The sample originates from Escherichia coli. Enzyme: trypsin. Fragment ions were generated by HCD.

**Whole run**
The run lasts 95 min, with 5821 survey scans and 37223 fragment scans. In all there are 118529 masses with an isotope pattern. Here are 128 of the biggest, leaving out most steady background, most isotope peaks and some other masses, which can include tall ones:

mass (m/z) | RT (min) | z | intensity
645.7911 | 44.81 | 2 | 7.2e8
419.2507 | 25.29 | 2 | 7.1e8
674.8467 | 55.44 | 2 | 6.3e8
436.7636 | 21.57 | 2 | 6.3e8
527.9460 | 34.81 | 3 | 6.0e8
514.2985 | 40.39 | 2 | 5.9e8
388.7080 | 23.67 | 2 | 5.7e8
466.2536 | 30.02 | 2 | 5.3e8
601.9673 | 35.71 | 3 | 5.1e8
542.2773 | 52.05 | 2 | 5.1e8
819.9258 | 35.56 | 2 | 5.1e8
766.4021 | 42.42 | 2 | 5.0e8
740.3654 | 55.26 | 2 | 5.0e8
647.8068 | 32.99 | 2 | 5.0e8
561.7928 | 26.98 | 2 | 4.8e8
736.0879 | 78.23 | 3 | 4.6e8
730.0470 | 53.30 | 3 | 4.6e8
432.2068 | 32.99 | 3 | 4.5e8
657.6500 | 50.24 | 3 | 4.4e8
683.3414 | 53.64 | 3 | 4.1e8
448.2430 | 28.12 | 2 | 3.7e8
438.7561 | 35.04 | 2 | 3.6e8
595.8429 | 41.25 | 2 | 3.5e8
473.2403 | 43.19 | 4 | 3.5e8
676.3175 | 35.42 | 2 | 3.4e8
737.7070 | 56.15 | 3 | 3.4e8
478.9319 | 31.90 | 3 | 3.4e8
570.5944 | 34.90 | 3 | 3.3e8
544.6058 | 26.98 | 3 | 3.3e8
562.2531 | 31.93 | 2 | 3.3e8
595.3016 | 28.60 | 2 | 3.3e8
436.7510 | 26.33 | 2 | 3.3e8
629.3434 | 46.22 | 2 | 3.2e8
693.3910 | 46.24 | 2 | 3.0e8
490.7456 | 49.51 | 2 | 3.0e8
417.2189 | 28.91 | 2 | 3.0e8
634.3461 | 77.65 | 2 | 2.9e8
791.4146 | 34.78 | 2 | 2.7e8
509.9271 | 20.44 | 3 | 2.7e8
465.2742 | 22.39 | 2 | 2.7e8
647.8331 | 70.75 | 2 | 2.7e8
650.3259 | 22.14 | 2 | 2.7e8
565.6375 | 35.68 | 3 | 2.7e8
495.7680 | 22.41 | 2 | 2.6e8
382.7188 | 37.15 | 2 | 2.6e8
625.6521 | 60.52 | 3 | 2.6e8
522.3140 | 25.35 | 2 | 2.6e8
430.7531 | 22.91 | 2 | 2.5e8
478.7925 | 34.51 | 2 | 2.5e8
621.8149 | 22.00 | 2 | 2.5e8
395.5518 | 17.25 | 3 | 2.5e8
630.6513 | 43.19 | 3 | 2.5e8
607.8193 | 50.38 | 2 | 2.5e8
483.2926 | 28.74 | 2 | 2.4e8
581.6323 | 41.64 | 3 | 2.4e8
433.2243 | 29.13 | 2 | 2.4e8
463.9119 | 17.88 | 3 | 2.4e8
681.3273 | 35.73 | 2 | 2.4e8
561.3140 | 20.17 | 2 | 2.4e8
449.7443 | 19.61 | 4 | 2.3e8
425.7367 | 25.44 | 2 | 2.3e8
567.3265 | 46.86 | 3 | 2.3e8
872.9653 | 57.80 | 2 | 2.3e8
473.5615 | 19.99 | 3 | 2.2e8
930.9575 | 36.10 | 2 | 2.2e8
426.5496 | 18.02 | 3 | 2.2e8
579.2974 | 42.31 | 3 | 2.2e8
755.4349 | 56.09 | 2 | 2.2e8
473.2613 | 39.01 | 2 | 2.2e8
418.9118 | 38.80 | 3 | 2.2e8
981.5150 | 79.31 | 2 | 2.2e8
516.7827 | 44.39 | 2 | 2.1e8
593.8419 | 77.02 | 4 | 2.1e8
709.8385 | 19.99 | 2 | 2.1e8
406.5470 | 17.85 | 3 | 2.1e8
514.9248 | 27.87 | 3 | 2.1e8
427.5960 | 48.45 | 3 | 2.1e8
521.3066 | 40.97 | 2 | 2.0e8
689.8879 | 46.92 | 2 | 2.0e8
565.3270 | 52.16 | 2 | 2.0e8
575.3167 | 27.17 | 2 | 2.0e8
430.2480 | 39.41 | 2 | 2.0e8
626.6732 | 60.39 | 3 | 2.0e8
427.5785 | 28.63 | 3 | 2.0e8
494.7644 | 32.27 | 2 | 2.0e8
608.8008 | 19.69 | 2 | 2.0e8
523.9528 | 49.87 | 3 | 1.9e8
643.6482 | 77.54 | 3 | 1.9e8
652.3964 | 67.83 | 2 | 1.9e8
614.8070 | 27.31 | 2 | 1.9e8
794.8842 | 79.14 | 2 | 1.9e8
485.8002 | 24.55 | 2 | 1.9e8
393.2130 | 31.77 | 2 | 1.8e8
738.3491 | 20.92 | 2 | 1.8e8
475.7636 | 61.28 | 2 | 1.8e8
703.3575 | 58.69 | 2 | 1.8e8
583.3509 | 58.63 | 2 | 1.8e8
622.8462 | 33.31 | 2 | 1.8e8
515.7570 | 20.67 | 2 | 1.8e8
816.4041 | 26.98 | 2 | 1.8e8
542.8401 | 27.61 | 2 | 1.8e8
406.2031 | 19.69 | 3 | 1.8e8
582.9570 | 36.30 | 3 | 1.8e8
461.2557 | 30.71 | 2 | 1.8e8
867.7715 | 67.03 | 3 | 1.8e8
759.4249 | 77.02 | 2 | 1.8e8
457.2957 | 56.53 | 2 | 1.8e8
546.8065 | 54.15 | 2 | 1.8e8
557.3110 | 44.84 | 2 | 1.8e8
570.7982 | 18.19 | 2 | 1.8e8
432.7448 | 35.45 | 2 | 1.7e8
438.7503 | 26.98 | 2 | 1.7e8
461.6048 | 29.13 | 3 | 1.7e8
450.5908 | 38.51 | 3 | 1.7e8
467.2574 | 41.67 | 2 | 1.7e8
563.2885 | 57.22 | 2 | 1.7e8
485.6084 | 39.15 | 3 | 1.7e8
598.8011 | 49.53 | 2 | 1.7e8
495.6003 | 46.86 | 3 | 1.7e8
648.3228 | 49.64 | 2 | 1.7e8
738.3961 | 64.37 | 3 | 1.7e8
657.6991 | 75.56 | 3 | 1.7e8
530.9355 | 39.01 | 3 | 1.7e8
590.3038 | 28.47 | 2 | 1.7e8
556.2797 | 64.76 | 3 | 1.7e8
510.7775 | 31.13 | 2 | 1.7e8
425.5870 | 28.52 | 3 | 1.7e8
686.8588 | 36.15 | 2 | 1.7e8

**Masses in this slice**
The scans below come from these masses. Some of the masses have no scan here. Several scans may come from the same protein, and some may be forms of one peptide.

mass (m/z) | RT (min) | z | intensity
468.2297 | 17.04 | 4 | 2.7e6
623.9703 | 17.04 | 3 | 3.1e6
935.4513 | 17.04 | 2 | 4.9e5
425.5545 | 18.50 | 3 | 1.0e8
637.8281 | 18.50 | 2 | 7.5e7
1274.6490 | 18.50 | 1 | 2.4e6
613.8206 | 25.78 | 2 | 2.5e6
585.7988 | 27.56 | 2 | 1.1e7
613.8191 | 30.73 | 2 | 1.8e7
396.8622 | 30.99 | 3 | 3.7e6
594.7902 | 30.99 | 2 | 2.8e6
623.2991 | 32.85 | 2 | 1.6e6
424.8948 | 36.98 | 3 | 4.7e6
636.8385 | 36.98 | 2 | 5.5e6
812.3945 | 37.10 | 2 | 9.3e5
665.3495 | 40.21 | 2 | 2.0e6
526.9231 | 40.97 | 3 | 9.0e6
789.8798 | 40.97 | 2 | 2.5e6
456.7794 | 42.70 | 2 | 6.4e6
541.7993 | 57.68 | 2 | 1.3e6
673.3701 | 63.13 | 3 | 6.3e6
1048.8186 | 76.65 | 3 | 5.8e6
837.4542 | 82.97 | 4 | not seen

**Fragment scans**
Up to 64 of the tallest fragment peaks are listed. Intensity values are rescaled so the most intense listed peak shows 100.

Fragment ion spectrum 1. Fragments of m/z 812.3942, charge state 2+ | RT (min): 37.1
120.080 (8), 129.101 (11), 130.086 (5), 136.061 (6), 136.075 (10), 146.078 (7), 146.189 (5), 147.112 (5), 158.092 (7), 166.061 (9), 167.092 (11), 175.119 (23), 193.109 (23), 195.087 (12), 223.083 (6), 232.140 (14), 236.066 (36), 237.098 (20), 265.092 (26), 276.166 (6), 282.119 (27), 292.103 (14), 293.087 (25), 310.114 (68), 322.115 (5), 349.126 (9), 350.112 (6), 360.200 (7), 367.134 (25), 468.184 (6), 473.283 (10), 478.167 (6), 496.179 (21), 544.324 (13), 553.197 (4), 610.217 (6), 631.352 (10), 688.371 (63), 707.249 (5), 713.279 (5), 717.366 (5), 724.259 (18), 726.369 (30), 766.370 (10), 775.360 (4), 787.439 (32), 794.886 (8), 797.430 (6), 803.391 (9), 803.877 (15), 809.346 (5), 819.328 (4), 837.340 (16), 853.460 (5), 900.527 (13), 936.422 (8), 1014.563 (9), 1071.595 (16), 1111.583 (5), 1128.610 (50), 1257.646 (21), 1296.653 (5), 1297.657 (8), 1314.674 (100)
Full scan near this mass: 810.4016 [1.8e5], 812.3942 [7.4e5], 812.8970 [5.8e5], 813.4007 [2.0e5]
Fragment ions: y1-17 at 158.092, HG-28 internal at 167.092, y1 at 175.119, HG internal at 195.087, y2 at 232.140, a2 at 282.119, b2-18 at 292.103, b2 at 310.114, b3-18 at 349.126, y3 at 360.200, b3 at 367.134, a4 at 468.184, y4 at 473.283, b4-18 at 478.167, b4 at 496.179, y5 at 544.324, b5 at 553.197, b6 at 610.217, y6 at 631.352, y7 at 688.371, b7-17 at 707.249, y15-18^2 at 717.366, b7 at 724.259, y15^2 at 726.369, y8 at 787.439, prec-18^2 at 803.391, prec-17^2 at 803.877, a8 at 809.346, b8-18 at 819.328, b8 at 837.340, y9 at 900.527, b9 at 936.422, y10 at 1014.563, y11 at 1071.595, y12-17 at 1111.583, y12 at 1128.610, y13 at 1257.646, y14-18 at 1296.653, y14-17 at 1297.657, y14 at 1314.674
Peptide candidates:
- (+57.02)-DHGEGGNLVGSALQGR, probable, 90%

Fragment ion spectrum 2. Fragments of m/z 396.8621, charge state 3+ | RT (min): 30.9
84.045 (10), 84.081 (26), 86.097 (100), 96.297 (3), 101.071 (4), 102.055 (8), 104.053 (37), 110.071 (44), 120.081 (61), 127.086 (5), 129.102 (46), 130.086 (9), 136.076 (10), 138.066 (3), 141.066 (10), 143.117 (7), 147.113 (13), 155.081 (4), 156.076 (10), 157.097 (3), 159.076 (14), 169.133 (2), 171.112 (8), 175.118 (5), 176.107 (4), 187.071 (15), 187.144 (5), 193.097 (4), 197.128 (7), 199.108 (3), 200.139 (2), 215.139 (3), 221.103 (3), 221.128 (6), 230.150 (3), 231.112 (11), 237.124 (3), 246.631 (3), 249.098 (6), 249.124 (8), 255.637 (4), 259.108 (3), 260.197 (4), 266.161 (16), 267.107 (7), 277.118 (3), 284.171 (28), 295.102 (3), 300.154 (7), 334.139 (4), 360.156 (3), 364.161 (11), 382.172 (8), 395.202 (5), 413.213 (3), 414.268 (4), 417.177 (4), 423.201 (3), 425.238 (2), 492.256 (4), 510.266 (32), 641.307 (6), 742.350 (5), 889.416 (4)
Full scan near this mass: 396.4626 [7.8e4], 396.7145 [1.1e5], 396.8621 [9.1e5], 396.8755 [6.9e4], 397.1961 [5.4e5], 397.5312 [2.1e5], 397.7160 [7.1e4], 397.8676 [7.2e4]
Fragment ions: immonium E-18 at 84.045, immonium K-17 at 84.081, immonium L/I at 86.097, immonium E at 102.055, immonium M at 104.053, immonium H at 110.071, immonium F at 120.081, y1-18 at 129.102, y1-17 at 130.086, a2 at 143.117, y1 at 147.113, GE-28 internal at 159.076, b2 at 171.112, GE internal at 187.071, FT-28 internal at 221.128, FT-18 internal at 231.112, y4-18^2 at 246.631, EH-18 internal at 249.098, FT internal at 249.124, y4^2 at 255.637, EF-18 internal at 259.108, y2-18 at 266.161, EH internal at 267.107, EF internal at 277.118, y2 at 284.171, b3 at 300.154, GEF internal at 334.139, PEH internal at 364.161, y3-18 at 395.202, y3 at 413.213, y4-18 at 492.256, y4 at 510.266, y5 at 641.307, y6 at 742.350, y7 at 889.416
Peptide candidates:
- LGEFTMPEHK, secure, 99%

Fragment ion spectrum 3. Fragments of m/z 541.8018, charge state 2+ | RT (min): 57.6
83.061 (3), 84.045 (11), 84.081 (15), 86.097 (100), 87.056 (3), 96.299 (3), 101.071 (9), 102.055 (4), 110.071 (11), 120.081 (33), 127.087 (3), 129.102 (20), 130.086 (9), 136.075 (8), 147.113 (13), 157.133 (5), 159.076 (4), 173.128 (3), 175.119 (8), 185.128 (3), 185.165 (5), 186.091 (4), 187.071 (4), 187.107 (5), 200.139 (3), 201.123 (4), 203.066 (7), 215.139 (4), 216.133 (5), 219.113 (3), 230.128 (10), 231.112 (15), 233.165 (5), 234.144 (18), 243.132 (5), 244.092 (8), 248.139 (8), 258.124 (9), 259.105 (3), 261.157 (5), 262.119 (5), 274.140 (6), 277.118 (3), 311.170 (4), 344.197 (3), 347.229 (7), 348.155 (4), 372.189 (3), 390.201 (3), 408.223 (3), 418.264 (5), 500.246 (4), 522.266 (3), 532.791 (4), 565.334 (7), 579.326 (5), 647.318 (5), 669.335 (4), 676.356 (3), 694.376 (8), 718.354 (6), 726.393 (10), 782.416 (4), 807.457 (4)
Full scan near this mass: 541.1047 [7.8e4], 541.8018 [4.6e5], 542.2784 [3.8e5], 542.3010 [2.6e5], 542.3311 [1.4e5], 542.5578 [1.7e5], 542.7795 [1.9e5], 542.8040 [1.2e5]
Fragment ions: immonium E-18 at 84.045, immonium K-17 at 84.081, immonium L/I at 86.097, a1 at 101.071, immonium E at 102.055, immonium F at 120.081, y1-18 at 129.102, y1-17 at 130.086, y1 at 147.113, AL-28 internal at 157.133, AL internal at 185.128, y4-17^2 at 201.123, IE-28 internal at 215.139, y2-18 at 216.133, FA internal at 219.113, FI-28 internal at 233.165, y2 at 234.144, IE internal at 243.132, a2 at 248.139, b2-18 at 258.124, b2-17 at 259.105, FI internal at 261.157, EF internal at 277.118, y3 at 347.229, EFA internal at 348.155, b3-17 at 372.189, FIE internal at 390.201, y4 at 418.264, b4-18 at 500.246, prec-18^2 at 532.791, y5 at 565.334, b5-18 at 647.318, y6 at 694.376, b6-18 at 718.354, y7 at 807.457
Peptide candidates:
- QFIEFALSK, probable, 90%

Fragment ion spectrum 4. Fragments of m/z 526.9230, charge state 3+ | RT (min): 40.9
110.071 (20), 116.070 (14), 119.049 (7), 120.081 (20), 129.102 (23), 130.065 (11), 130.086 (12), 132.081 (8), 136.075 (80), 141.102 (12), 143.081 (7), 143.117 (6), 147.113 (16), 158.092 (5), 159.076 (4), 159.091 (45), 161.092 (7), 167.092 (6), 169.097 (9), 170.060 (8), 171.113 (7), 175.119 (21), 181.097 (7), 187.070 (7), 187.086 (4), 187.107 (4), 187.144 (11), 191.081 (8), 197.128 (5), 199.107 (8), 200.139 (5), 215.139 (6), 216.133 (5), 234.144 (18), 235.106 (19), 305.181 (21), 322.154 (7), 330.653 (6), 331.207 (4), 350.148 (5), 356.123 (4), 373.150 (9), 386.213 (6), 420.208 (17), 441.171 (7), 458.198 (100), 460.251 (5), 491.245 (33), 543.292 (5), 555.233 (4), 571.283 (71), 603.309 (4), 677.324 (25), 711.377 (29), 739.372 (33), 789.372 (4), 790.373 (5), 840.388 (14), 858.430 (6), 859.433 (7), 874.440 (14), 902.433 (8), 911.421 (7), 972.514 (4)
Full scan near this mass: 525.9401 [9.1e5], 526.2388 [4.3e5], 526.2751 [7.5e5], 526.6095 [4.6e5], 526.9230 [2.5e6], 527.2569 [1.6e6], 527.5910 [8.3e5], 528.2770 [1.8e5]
Fragment ions: y1-18 at 129.102, y1-17 at 130.086, immonium Y at 136.075, PA-28 internal at 141.102, y1 at 147.113, AS internal at 159.076, immonium W at 159.091, PA internal at 169.097, EG internal at 187.070, y2-18 at 216.133, y2 at 234.144, AY internal at 235.106, y3 at 305.181, YW-28 internal at 322.154, y6-17^2 at 330.653, YW internal at 350.148, WAD internal at 373.150, y4 at 420.208, b4-17 at 441.171, b4 at 458.198, y5 at 491.245, a5 at 543.292, b5 at 571.283, y6 at 677.324, a7 at 711.377, b7 at 739.372, y7 at 840.388, a8 at 874.440, b8 at 902.433, y8 at 911.421
Peptide candidates:
- REGDLPAYWADASK, secure, 99%

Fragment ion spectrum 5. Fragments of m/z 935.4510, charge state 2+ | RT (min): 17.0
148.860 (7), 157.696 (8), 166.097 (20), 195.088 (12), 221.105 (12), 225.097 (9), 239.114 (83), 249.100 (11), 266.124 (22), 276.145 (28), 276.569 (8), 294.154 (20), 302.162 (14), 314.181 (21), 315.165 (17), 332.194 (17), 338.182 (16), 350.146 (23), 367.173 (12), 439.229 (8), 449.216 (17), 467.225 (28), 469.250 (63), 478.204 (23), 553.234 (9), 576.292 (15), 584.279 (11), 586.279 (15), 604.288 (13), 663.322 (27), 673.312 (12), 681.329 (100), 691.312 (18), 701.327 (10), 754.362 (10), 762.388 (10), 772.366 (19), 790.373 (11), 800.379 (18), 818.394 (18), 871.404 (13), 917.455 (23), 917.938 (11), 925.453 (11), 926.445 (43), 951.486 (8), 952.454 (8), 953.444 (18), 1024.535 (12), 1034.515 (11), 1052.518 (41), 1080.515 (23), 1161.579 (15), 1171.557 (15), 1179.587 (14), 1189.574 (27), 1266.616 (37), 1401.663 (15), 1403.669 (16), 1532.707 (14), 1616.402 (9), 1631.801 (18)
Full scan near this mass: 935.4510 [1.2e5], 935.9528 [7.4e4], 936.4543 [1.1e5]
Fragment ions: b2-18 at 221.105, HS internal at 225.097, b2 at 239.114, HQ internal at 266.124, y3-18 at 314.181, y3-17 at 315.165, y3 at 332.194, b3 at 338.182, HPD internal at 350.146, a4 at 439.229, b4-18 at 449.216, b4 at 467.225, y4 at 469.250, PDHQ internal at 478.204, y5 at 584.279, b5-18 at 586.279, b5 at 604.288, y6-18 at 663.322, b6-18 at 673.312, y6 at 681.329, b6 at 691.312, b12^2 at 701.327, a7 at 762.388, b7-18 at 772.366, b7 at 790.373, y7-18 at 800.379, y7 at 818.394, y8 at 917.455, a8 at 925.453, prec-18^2 at 926.445, b8 at 953.444, b9-18 at 1034.515, b9 at 1052.518, y9 at 1080.515, y10-18 at 1161.579, b10-18 at 1171.557, y10 at 1179.587, b10 at 1189.574, y11 at 1266.616, b12 at 1401.663, y12 at 1403.669, y13 at 1532.707, y14 at 1631.801
Peptide candidates:
- HTVEHSVYVHPDHQGK, secure, 99%

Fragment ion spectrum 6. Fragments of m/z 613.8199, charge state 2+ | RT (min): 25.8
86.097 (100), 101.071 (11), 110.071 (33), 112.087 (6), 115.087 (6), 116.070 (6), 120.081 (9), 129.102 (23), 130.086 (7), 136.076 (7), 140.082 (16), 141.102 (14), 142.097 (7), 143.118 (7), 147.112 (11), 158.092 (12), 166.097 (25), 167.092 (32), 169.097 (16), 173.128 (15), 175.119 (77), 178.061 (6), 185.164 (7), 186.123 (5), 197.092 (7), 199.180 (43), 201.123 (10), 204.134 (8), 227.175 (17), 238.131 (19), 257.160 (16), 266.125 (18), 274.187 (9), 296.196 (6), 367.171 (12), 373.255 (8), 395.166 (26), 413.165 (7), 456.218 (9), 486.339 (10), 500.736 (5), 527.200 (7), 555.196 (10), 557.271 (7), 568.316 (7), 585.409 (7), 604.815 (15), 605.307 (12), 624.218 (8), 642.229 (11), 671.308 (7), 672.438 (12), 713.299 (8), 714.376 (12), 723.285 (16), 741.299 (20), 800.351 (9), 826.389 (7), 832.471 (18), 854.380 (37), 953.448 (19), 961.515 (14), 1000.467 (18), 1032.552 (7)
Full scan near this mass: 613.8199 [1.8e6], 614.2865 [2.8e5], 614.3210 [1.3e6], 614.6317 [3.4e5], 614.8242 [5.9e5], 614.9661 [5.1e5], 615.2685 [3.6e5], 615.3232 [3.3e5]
Fragment ions: immonium L/I at 86.097, immonium H at 110.071, immonium R-17 at 112.087, y1-17 at 158.092, a1 at 167.092, y1 at 175.119, a2 at 238.131, y2-17 at 257.160, b2 at 266.125, y2 at 274.187, a3 at 367.171, y3 at 373.255, b3 at 395.166, y4 at 486.339, a4 at 527.200, b4 at 555.196, y5 at 585.409, prec-18^2 at 604.815, prec-17^2 at 605.307, b5-18 at 624.218, b5 at 642.229, y6 at 672.438, a6 at 713.299, b6-18 at 723.285, b6 at 741.299, a7 at 826.389, y7 at 832.471, b7 at 854.380, b8 at 953.448, y8 at 961.515, y9 at 1032.552
Peptide candidates:
- (+57.02)-HAEC(+57.02)SVLVVR, favoured, 80%
- H(+57.02)AEC(+57.02)SVLVVR, outside chance, 10%
Too few site-determining ions to place the modification firmly.

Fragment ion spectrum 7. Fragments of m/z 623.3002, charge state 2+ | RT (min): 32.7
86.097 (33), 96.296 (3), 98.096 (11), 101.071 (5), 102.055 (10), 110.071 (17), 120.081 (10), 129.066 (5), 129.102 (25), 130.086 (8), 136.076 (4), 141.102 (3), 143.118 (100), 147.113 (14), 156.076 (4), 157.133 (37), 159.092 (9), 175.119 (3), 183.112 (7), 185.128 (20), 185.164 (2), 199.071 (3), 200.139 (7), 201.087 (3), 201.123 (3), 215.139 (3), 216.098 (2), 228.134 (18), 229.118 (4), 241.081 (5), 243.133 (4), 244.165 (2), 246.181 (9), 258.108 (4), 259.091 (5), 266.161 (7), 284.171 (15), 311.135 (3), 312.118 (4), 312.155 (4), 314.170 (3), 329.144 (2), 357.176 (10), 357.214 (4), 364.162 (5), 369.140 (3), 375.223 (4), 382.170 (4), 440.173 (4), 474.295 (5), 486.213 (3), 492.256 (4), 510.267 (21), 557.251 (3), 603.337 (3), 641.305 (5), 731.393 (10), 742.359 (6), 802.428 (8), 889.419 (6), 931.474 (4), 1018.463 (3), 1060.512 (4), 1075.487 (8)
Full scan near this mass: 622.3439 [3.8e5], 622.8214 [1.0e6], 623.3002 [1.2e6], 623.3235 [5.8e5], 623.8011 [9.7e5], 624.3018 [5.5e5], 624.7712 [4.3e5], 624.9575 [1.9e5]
Against scan 2, this peptide measures about 57.02 Da heavier. The peaks in common include scan 2's y1, y2, y4, y5, y6 and y7. Shifted by that mass: scan 2's b2 to 228.134, b3 to 357.176.
Fragment ions: immonium L/I at 86.097, immonium E at 102.055, immonium H at 110.071, immonium F at 120.081, y1-18 at 129.102, y1-17 at 130.086, a1 at 143.118, y1 at 147.113, a2 at 200.139, b2 at 228.134, y2-18 at 266.161, y2 at 284.171, y5-18^2 at 312.155, b3 at 357.176, PEH internal at 364.162, y4-18 at 492.256, y4 at 510.267, y5 at 641.305, y6 at 742.359, y7 at 889.419, y8 at 1018.463, y9 at 1075.487
Peptide candidates:
- (+57.02)-LGEFTMPEHK, probable, 90%

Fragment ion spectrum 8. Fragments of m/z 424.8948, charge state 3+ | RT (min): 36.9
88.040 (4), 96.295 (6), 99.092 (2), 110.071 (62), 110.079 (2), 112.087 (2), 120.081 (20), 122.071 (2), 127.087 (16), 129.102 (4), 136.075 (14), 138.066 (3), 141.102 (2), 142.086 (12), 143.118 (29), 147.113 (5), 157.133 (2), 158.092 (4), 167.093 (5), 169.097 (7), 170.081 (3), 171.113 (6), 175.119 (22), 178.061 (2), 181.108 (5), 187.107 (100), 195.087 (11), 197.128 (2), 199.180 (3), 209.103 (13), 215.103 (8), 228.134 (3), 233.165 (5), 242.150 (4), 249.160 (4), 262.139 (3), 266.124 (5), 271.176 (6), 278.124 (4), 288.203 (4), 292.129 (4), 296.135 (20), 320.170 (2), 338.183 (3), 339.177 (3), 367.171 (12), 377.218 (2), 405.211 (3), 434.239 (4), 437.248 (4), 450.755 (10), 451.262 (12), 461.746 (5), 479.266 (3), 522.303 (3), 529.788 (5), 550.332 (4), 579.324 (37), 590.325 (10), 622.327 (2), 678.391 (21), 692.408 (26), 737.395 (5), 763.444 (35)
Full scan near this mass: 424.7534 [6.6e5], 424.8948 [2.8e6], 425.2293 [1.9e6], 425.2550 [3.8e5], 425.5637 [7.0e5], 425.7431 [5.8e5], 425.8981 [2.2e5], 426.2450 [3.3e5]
Fragment ions: a1 at 88.040, immonium H at 110.071, immonium R-17 at 112.087, immonium Y at 136.075, IG-28 internal at 143.118, y1-17 at 158.092, GH-28 internal at 167.093, IG internal at 171.113, y1 at 175.119, HA-28 internal at 181.108, a2 at 187.107, GH internal at 195.087, HA internal at 209.103, b2 at 215.103, AIG internal at 242.150, GHA internal at 266.124, y2-17 at 271.176, TGH-18 internal at 278.124, y2 at 288.203, GAY internal at 292.129, TGH internal at 296.135, TGHA internal at 367.171, IGAY internal at 405.211, y3-17 at 434.239, y8^2 at 450.755, y3 at 451.262, y9^2 at 479.266, y4 at 522.303, y10^2 at 529.788, y5 at 579.324, y6 at 692.408, y7 at 763.444
Peptide candidates:
- DVTGHAIGAYIR, secure, 99%

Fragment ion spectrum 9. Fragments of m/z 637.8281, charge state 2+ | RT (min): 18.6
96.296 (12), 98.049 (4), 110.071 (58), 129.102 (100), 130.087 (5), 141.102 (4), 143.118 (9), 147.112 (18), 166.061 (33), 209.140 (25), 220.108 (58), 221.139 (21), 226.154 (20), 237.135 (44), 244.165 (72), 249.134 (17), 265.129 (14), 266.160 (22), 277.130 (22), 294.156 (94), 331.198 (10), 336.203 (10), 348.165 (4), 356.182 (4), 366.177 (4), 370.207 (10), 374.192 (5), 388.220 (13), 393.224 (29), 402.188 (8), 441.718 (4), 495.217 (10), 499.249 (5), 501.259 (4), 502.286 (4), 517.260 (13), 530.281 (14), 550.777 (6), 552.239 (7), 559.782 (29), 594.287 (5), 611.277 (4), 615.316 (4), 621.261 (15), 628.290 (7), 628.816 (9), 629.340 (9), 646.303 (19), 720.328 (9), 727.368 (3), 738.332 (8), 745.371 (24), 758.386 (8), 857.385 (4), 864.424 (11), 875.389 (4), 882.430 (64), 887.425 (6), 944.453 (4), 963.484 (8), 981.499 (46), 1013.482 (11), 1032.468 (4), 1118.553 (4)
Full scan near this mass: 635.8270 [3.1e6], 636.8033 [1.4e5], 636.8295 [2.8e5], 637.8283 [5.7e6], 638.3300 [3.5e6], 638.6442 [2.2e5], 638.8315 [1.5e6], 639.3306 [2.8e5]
Fragment ions: immonium H at 110.071, a1 at 129.102, y1-17 at 130.087, y1 at 147.112, HV-28 internal at 209.140, y2-18 at 226.154, HV internal at 237.135, y2 at 244.165, a2 at 266.160, b2 at 294.156, y3 at 331.198, VHV internal at 336.203, HVE-18 internal at 348.165, HVE internal at 366.177, y4-18 at 370.207, HVH internal at 374.192, y4 at 388.220, b3 at 393.224, y8^2 at 441.718, HVEE internal at 495.217, y5-18 at 499.249, a4 at 502.286, y5 at 517.260, b4 at 530.281, y10-18^2 at 550.777, y10^2 at 559.782, y6-18 at 628.290, prec-18^2 at 628.816, y6 at 646.303, y7-18 at 727.368, y7 at 745.371, b6 at 758.386, y8-18 at 864.424, y8 at 882.430, b7 at 887.425, b8 at 944.453, y9-18 at 963.484, y9 at 981.499, b9-18 at 1013.482, y10 at 1118.553
Peptide candidates:
- (+57.02)-VHVHVEEGSPK, probable, 85%

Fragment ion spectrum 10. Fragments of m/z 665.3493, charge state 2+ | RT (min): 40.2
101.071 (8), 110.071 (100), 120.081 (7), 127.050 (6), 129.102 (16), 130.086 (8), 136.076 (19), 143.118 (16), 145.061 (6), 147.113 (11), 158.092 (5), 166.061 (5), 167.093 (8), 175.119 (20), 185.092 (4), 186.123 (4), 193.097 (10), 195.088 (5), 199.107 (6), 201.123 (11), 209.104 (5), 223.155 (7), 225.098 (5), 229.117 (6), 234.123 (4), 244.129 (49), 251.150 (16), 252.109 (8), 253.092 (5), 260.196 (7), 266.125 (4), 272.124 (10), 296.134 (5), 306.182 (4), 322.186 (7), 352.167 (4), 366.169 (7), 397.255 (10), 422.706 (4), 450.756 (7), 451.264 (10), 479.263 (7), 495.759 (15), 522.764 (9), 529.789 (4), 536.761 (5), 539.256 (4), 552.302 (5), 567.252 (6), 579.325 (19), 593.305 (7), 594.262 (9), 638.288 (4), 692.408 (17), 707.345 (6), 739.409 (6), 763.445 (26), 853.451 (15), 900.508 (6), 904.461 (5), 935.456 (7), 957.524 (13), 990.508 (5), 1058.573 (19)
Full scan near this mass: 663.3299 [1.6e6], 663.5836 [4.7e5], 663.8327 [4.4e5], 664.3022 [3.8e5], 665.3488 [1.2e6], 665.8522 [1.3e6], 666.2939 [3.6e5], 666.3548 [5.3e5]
Relative to scan 8, the neutral mass is about 57.02 Da heavier. The peaks in common include that scan's y1, y3, y5, y6, y7, y8^2, y9^2 and y10^2. Moved by the same mass: that scan's b2 to 272.124.
Fragment ions: immonium H at 110.071, immonium Y at 136.076, a1 at 145.061, y1-17 at 158.092, GH-28 internal at 167.093, y1 at 175.119, GH internal at 195.088, VT internal at 201.123, HA internal at 209.104, a2 at 244.129, GHA internal at 266.125, b2 at 272.124, TGH internal at 296.134, HAI internal at 322.186, y8^2 at 450.756, y3 at 451.264, y9^2 at 479.263, y10^2 at 529.789, a5 at 539.256, b5 at 567.252, y5 at 579.325, b6 at 638.288, y6 at 692.408, y7 at 763.445, y8 at 900.508, y9 at 957.524, y10 at 1058.573
Peptide candidates:
- (+57.02)-DVTGHAIGAYIR, favoured, 65%
- D(+57.02)VTGHAIGAYIR, outside chance, 5%
Too few site-determining ions to place the modification firmly.

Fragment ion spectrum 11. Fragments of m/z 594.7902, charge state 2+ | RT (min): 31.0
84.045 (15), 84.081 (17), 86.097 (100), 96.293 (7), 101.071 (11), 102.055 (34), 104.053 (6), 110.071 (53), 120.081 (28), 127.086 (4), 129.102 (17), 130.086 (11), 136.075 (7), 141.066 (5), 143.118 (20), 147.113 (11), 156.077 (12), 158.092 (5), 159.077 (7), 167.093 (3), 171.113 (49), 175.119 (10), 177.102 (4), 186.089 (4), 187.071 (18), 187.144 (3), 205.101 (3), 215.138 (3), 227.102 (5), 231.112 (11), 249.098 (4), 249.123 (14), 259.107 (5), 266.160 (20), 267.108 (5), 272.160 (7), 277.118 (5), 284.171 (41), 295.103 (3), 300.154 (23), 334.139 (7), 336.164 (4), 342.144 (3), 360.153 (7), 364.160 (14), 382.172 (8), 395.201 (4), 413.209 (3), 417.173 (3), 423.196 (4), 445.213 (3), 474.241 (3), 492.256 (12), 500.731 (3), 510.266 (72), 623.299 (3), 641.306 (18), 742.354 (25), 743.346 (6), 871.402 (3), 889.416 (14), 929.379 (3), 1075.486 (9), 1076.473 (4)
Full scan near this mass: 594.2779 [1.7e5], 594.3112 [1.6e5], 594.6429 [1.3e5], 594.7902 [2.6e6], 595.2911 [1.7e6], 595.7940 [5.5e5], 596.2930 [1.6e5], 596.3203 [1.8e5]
Same neutral mass as scan 2, at another charge and at about the same time. The peaks in common include that scan's b3, y1, y2, y3, y4, y5, y6 and y7.
Fragment ions: immonium E-18 at 84.045, immonium K-17 at 84.081, immonium L/I at 86.097, immonium E at 102.055, immonium M at 104.053, immonium H at 110.071, immonium F at 120.081, y1-18 at 129.102, y1-17 at 130.086, a2 at 143.118, y1 at 147.113, GE-28 internal at 159.077, b2 at 171.113, GE internal at 187.071, PE internal at 227.102, FT-18 internal at 231.112, EH-18 internal at 249.098, FT internal at 249.123, EF-18 internal at 259.107, y2-18 at 266.160, EH internal at 267.108, a3 at 272.160, EF internal at 277.118, y2 at 284.171, b3 at 300.154, GEF internal at 334.139, PEH internal at 364.160, y3-18 at 395.201, y3 at 413.209, y7^2 at 445.213, y4-18 at 492.256, y8-18^2 at 500.731, y4 at 510.266, y5-18 at 623.299, y5 at 641.306, y6 at 742.354, y7 at 889.416, y9 at 1075.486
Peptide candidates:
- LGEFTMPEHK, secure, 99%

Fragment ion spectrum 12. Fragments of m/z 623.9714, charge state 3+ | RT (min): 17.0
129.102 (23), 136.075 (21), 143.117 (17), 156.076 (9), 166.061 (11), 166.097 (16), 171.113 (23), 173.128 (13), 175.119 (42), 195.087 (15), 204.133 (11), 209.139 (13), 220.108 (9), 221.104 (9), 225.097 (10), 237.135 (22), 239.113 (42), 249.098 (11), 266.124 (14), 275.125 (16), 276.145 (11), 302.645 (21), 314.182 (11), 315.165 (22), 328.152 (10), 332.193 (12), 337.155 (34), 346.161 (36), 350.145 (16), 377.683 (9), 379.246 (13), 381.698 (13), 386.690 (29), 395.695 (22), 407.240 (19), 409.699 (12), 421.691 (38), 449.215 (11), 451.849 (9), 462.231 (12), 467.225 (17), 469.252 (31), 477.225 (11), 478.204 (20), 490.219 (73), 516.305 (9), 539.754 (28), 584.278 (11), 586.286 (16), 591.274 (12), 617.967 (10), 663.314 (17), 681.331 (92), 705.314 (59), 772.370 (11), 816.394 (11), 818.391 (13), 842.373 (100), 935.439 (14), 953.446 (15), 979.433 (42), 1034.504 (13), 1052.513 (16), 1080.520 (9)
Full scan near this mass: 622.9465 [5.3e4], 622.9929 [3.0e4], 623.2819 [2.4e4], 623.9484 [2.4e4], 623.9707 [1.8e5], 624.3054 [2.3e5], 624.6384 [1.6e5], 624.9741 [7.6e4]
The same neutral mass as scan 5, at another charge and at about the same time. Shared peaks include scan 5's b8, b9, y3, y4, y5, y6, y7 and y9.
Fragment ions: y1-18 at 129.102, immonium Y at 136.075, y2 at 204.133, VH-28 internal at 209.139, b2-18 at 221.104, HS internal at 225.097, VH internal at 237.135, b2 at 239.113, HQ internal at 266.124, b5^2 at 302.645, y3-18 at 314.182, y3-17 at 315.165, y3 at 332.193, b6-18^2 at 337.155, b6^2 at 346.161, HPD internal at 350.145, b7-18^2 at 386.690, b7^2 at 395.695, y7^2 at 409.699, b4-18 at 449.215, b4 at 467.225, y4 at 469.252, b8^2 at 477.225, PDHQ internal at 478.204, y5 at 584.278, b10-18^2 at 586.286, prec-18^3 at 617.967, y6-18 at 663.314, y6 at 681.331, b7-18 at 772.370, y14^2 at 816.394, y7 at 818.391, b8-18 at 935.439, b8 at 953.446, b9-18 at 1034.504, b9 at 1052.513, y9 at 1080.520
Peptide candidates:
- HTVEHSVYVHPDHQGK, secure, 99%

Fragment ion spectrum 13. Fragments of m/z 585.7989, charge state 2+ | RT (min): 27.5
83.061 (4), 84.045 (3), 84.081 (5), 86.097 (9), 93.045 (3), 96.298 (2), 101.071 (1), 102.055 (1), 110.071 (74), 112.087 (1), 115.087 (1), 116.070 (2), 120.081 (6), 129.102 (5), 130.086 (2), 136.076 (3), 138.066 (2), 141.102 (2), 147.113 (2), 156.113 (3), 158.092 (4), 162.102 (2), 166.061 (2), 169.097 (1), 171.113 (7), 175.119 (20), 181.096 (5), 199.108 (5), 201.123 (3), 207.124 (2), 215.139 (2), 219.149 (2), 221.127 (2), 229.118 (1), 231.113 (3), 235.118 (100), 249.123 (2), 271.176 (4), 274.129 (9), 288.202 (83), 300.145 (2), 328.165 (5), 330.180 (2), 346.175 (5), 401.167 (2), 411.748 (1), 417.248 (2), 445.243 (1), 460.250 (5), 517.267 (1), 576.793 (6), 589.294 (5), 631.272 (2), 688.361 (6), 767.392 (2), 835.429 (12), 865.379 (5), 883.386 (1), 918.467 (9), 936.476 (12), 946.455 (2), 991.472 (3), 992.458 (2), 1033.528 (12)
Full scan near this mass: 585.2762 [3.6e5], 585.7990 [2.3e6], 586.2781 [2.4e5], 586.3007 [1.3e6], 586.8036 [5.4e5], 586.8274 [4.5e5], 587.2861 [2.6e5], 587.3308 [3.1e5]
Fragment ions: immonium E-18 at 84.045, immonium L/I at 86.097, immonium E at 102.055, immonium H at 110.071, immonium R-17 at 112.087, immonium F at 120.081, y1-17 at 158.092, PT-28 internal at 171.113, y1 at 175.119, PT-18 internal at 181.096, PT internal at 199.108, VE-28 internal at 201.123, a2 at 207.124, TF-28 internal at 221.127, VE internal at 229.118, TF-18 internal at 231.113, b2 at 235.118, TF internal at 249.123, y2-17 at 271.176, y2 at 288.202, PTF-18 internal at 328.165, PTF internal at 346.175, VEGD internal at 401.167, PTFV internal at 445.243, y4 at 460.250, y9^2 at 517.267, prec-18^2 at 576.793, y5 at 589.294, y6 at 688.361, y7 at 835.429, b8-18 at 865.379, b8 at 883.386, y8-18 at 918.467, y8 at 936.476, y9 at 1033.528
Peptide candidates:
- HPTFVEGDIR, secure, 99%

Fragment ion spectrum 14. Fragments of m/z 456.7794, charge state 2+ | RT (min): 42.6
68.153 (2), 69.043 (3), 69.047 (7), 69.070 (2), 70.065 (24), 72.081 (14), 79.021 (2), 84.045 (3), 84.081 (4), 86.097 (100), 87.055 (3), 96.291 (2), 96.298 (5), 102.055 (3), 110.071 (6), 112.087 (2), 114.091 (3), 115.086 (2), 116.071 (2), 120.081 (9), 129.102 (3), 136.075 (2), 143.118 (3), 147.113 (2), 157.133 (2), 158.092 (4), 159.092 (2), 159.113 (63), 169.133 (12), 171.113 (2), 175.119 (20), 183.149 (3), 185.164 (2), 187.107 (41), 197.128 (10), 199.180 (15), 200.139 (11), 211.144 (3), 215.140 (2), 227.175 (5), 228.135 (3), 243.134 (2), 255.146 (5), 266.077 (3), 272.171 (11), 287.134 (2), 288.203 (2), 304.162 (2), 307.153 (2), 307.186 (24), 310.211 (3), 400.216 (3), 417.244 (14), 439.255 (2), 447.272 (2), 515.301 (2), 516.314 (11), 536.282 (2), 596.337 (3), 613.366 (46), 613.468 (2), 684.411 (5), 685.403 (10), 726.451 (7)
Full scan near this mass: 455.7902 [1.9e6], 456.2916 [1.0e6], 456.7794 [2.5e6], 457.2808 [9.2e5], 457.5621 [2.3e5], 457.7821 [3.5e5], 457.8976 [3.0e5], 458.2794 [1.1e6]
Fragment ions: immonium P at 70.065, immonium V at 72.081, immonium E-18 at 84.045, immonium L/I at 86.097, immonium E at 102.055, immonium R-17 at 112.087, y1-17 at 158.092, a2 at 159.113, PV-28 internal at 169.133, y1 at 175.119, LP-28 internal at 183.149, b2 at 187.107, PV internal at 197.128, LP internal at 211.144, IE-28 internal at 215.140, IE internal at 243.134, y2-17 at 287.134, y2 at 304.162, y5^2 at 307.186, VLP internal at 310.211, y3-17 at 400.216, y3 at 417.244, PVIE internal at 439.255, y4 at 516.314, y5-17 at 596.337, y5 at 613.366, y6 at 726.451
Peptide candidates:
- SVLPVIER, secure, 99%

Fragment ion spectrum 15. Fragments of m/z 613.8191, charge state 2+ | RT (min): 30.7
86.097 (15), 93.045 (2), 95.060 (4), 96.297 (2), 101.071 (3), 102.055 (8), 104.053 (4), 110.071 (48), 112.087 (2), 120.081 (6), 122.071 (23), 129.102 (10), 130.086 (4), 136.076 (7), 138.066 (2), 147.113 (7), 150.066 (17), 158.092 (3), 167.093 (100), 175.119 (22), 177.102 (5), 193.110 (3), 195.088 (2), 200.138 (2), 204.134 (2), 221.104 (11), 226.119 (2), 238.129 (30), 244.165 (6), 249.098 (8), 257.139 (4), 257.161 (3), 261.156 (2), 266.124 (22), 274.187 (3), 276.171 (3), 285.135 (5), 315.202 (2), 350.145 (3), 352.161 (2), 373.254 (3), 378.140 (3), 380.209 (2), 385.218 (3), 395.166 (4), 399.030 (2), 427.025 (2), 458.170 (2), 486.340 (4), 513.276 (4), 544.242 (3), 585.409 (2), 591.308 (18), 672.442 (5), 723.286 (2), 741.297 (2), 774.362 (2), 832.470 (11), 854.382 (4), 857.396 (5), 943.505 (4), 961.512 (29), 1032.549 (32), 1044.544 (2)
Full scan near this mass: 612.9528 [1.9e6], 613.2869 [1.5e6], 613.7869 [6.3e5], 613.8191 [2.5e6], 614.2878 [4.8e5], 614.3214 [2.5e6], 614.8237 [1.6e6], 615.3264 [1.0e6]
Fragment ions: immonium L/I at 86.097, immonium E at 102.055, immonium H at 110.071, immonium R-17 at 112.087, y1-17 at 158.092, a1 at 167.093, y1 at 175.119, b1 at 195.088, a2 at 238.129, y2-17 at 257.161, b2 at 266.124, y2 at 274.187, y3 at 373.254, b3 at 395.166, y4 at 486.340, y5 at 585.409, y6 at 672.442, b6-18 at 723.286, b6 at 741.297, y7 at 832.470, b7 at 854.382, y8-18 at 943.505, y8 at 961.512, y9 at 1032.549
Peptide candidates:
- (+57.02)-HAEC(+57.02)SVLVVR, uncertain, 55%
- H(+57.02)AEC(+57.02)SVLVVR, outside chance, 35%
Too few site-determining ions to place the modification firmly.

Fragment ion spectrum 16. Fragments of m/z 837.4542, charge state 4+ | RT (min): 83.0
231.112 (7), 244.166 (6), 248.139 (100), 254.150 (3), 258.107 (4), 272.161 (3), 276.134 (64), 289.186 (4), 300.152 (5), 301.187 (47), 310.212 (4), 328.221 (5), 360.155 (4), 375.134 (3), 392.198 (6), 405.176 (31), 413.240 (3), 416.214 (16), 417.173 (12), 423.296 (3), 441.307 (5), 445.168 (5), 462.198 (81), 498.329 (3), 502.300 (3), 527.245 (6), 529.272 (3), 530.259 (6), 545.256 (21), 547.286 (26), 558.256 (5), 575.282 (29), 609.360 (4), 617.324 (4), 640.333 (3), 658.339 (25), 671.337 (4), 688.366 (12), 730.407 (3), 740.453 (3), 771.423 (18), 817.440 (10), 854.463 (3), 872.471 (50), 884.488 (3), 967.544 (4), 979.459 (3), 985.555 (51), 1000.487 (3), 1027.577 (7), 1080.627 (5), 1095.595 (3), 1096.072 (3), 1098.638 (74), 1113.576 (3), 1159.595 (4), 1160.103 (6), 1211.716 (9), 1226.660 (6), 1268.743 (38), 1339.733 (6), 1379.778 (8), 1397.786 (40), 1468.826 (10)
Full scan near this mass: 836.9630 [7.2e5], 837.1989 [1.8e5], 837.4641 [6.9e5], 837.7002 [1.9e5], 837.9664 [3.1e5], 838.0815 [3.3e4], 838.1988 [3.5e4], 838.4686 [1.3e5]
Fragment ions: y3-17 at 272.161, y3 at 289.186, b3 at 375.134, y5 at 502.300, y6 at 617.324, y7 at 730.407, y8 at 817.440, b23^3 at 872.471, b15^2 at 884.488, b9 at 1000.487, y10 at 1027.577, b10 at 1113.576, b20^2 at 1159.595, b20^2 13C at 1160.103, b11 at 1226.660, b12 at 1339.733
Peptide candidates:
- MDQAGIIRDLLIWLEGHLDQPLSLDNVAAK isolated at M+2, probable, 90%

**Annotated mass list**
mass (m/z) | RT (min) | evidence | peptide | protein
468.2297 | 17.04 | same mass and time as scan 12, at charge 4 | HTVEHSVYVHPDHQGK | mnaT
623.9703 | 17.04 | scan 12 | HTVEHSVYVHPDHQGK | mnaT
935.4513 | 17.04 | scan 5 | HTVEHSVYVHPDHQGK | mnaT
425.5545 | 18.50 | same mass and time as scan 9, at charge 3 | (+57.02)-VHVHVEEGSPK | uspF
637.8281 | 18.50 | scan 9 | (+57.02)-VHVHVEEGSPK | uspF
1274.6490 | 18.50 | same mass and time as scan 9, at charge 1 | (+57.02)-VHVHVEEGSPK | uspF
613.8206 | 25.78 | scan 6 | (+57.02)-HAEC(+57.02)SVLVVR (site uncertain) | uspF
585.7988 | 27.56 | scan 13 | HPTFVEGDIR | galE
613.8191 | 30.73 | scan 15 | (+57.02)-HAEC(+57.02)SVLVVR (site uncertain) | uspF
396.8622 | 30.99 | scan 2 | LGEFTMPEHK | rob
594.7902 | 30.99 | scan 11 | LGEFTMPEHK | rob
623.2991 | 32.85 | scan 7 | (+57.02)-LGEFTMPEHK | rob
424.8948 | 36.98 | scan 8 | DVTGHAIGAYIR | rob
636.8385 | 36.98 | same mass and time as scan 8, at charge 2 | DVTGHAIGAYIR | rob
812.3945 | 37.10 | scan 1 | (+57.02)-DHGEGGNLVGSALQGR | pyrE
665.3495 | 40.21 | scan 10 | (+57.02)-DVTGHAIGAYIR (uncertain) | rob, if the peptide is right
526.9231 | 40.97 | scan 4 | REGDLPAYWADASK | galE
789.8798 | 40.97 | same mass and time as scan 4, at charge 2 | REGDLPAYWADASK | galE
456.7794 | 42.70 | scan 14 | SVLPVIER | galE
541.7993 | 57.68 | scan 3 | QFIEFALSK | pyrE
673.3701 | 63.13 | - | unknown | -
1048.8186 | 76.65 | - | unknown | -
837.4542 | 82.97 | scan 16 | MDQAGIIRDLLIWLEGHLDQPLSLDNVAAK isolated at M+2 | rob

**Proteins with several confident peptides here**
- Scans 1 and 3: 2 peptides of Orotate phosphoribosyltransferase (pyrE, P0A7E3). These scans cover residues 7-15 and 104-119 of its 213 residues.
- Scans 2, 7, 8, 11 and 16: 3 peptides of Right origin-binding protein (rob, P0ACI1). These scans cover residues 1-30, 44-55 and 120-129 of its 289 residues. Scan 10 may belong here too.
- Scans 4, 13 and 14: 3 peptides of UDP-glucose 4-epimerase (galE, P09147). These scans cover residues 39-46, 51-60 and 292-305 of its 338 residues.
- Scans 6, 9 and 15: 2 peptides of Universal stress protein F (uspF, P37903). These scans cover residues 86-96 and 135-144 of its 144 residues.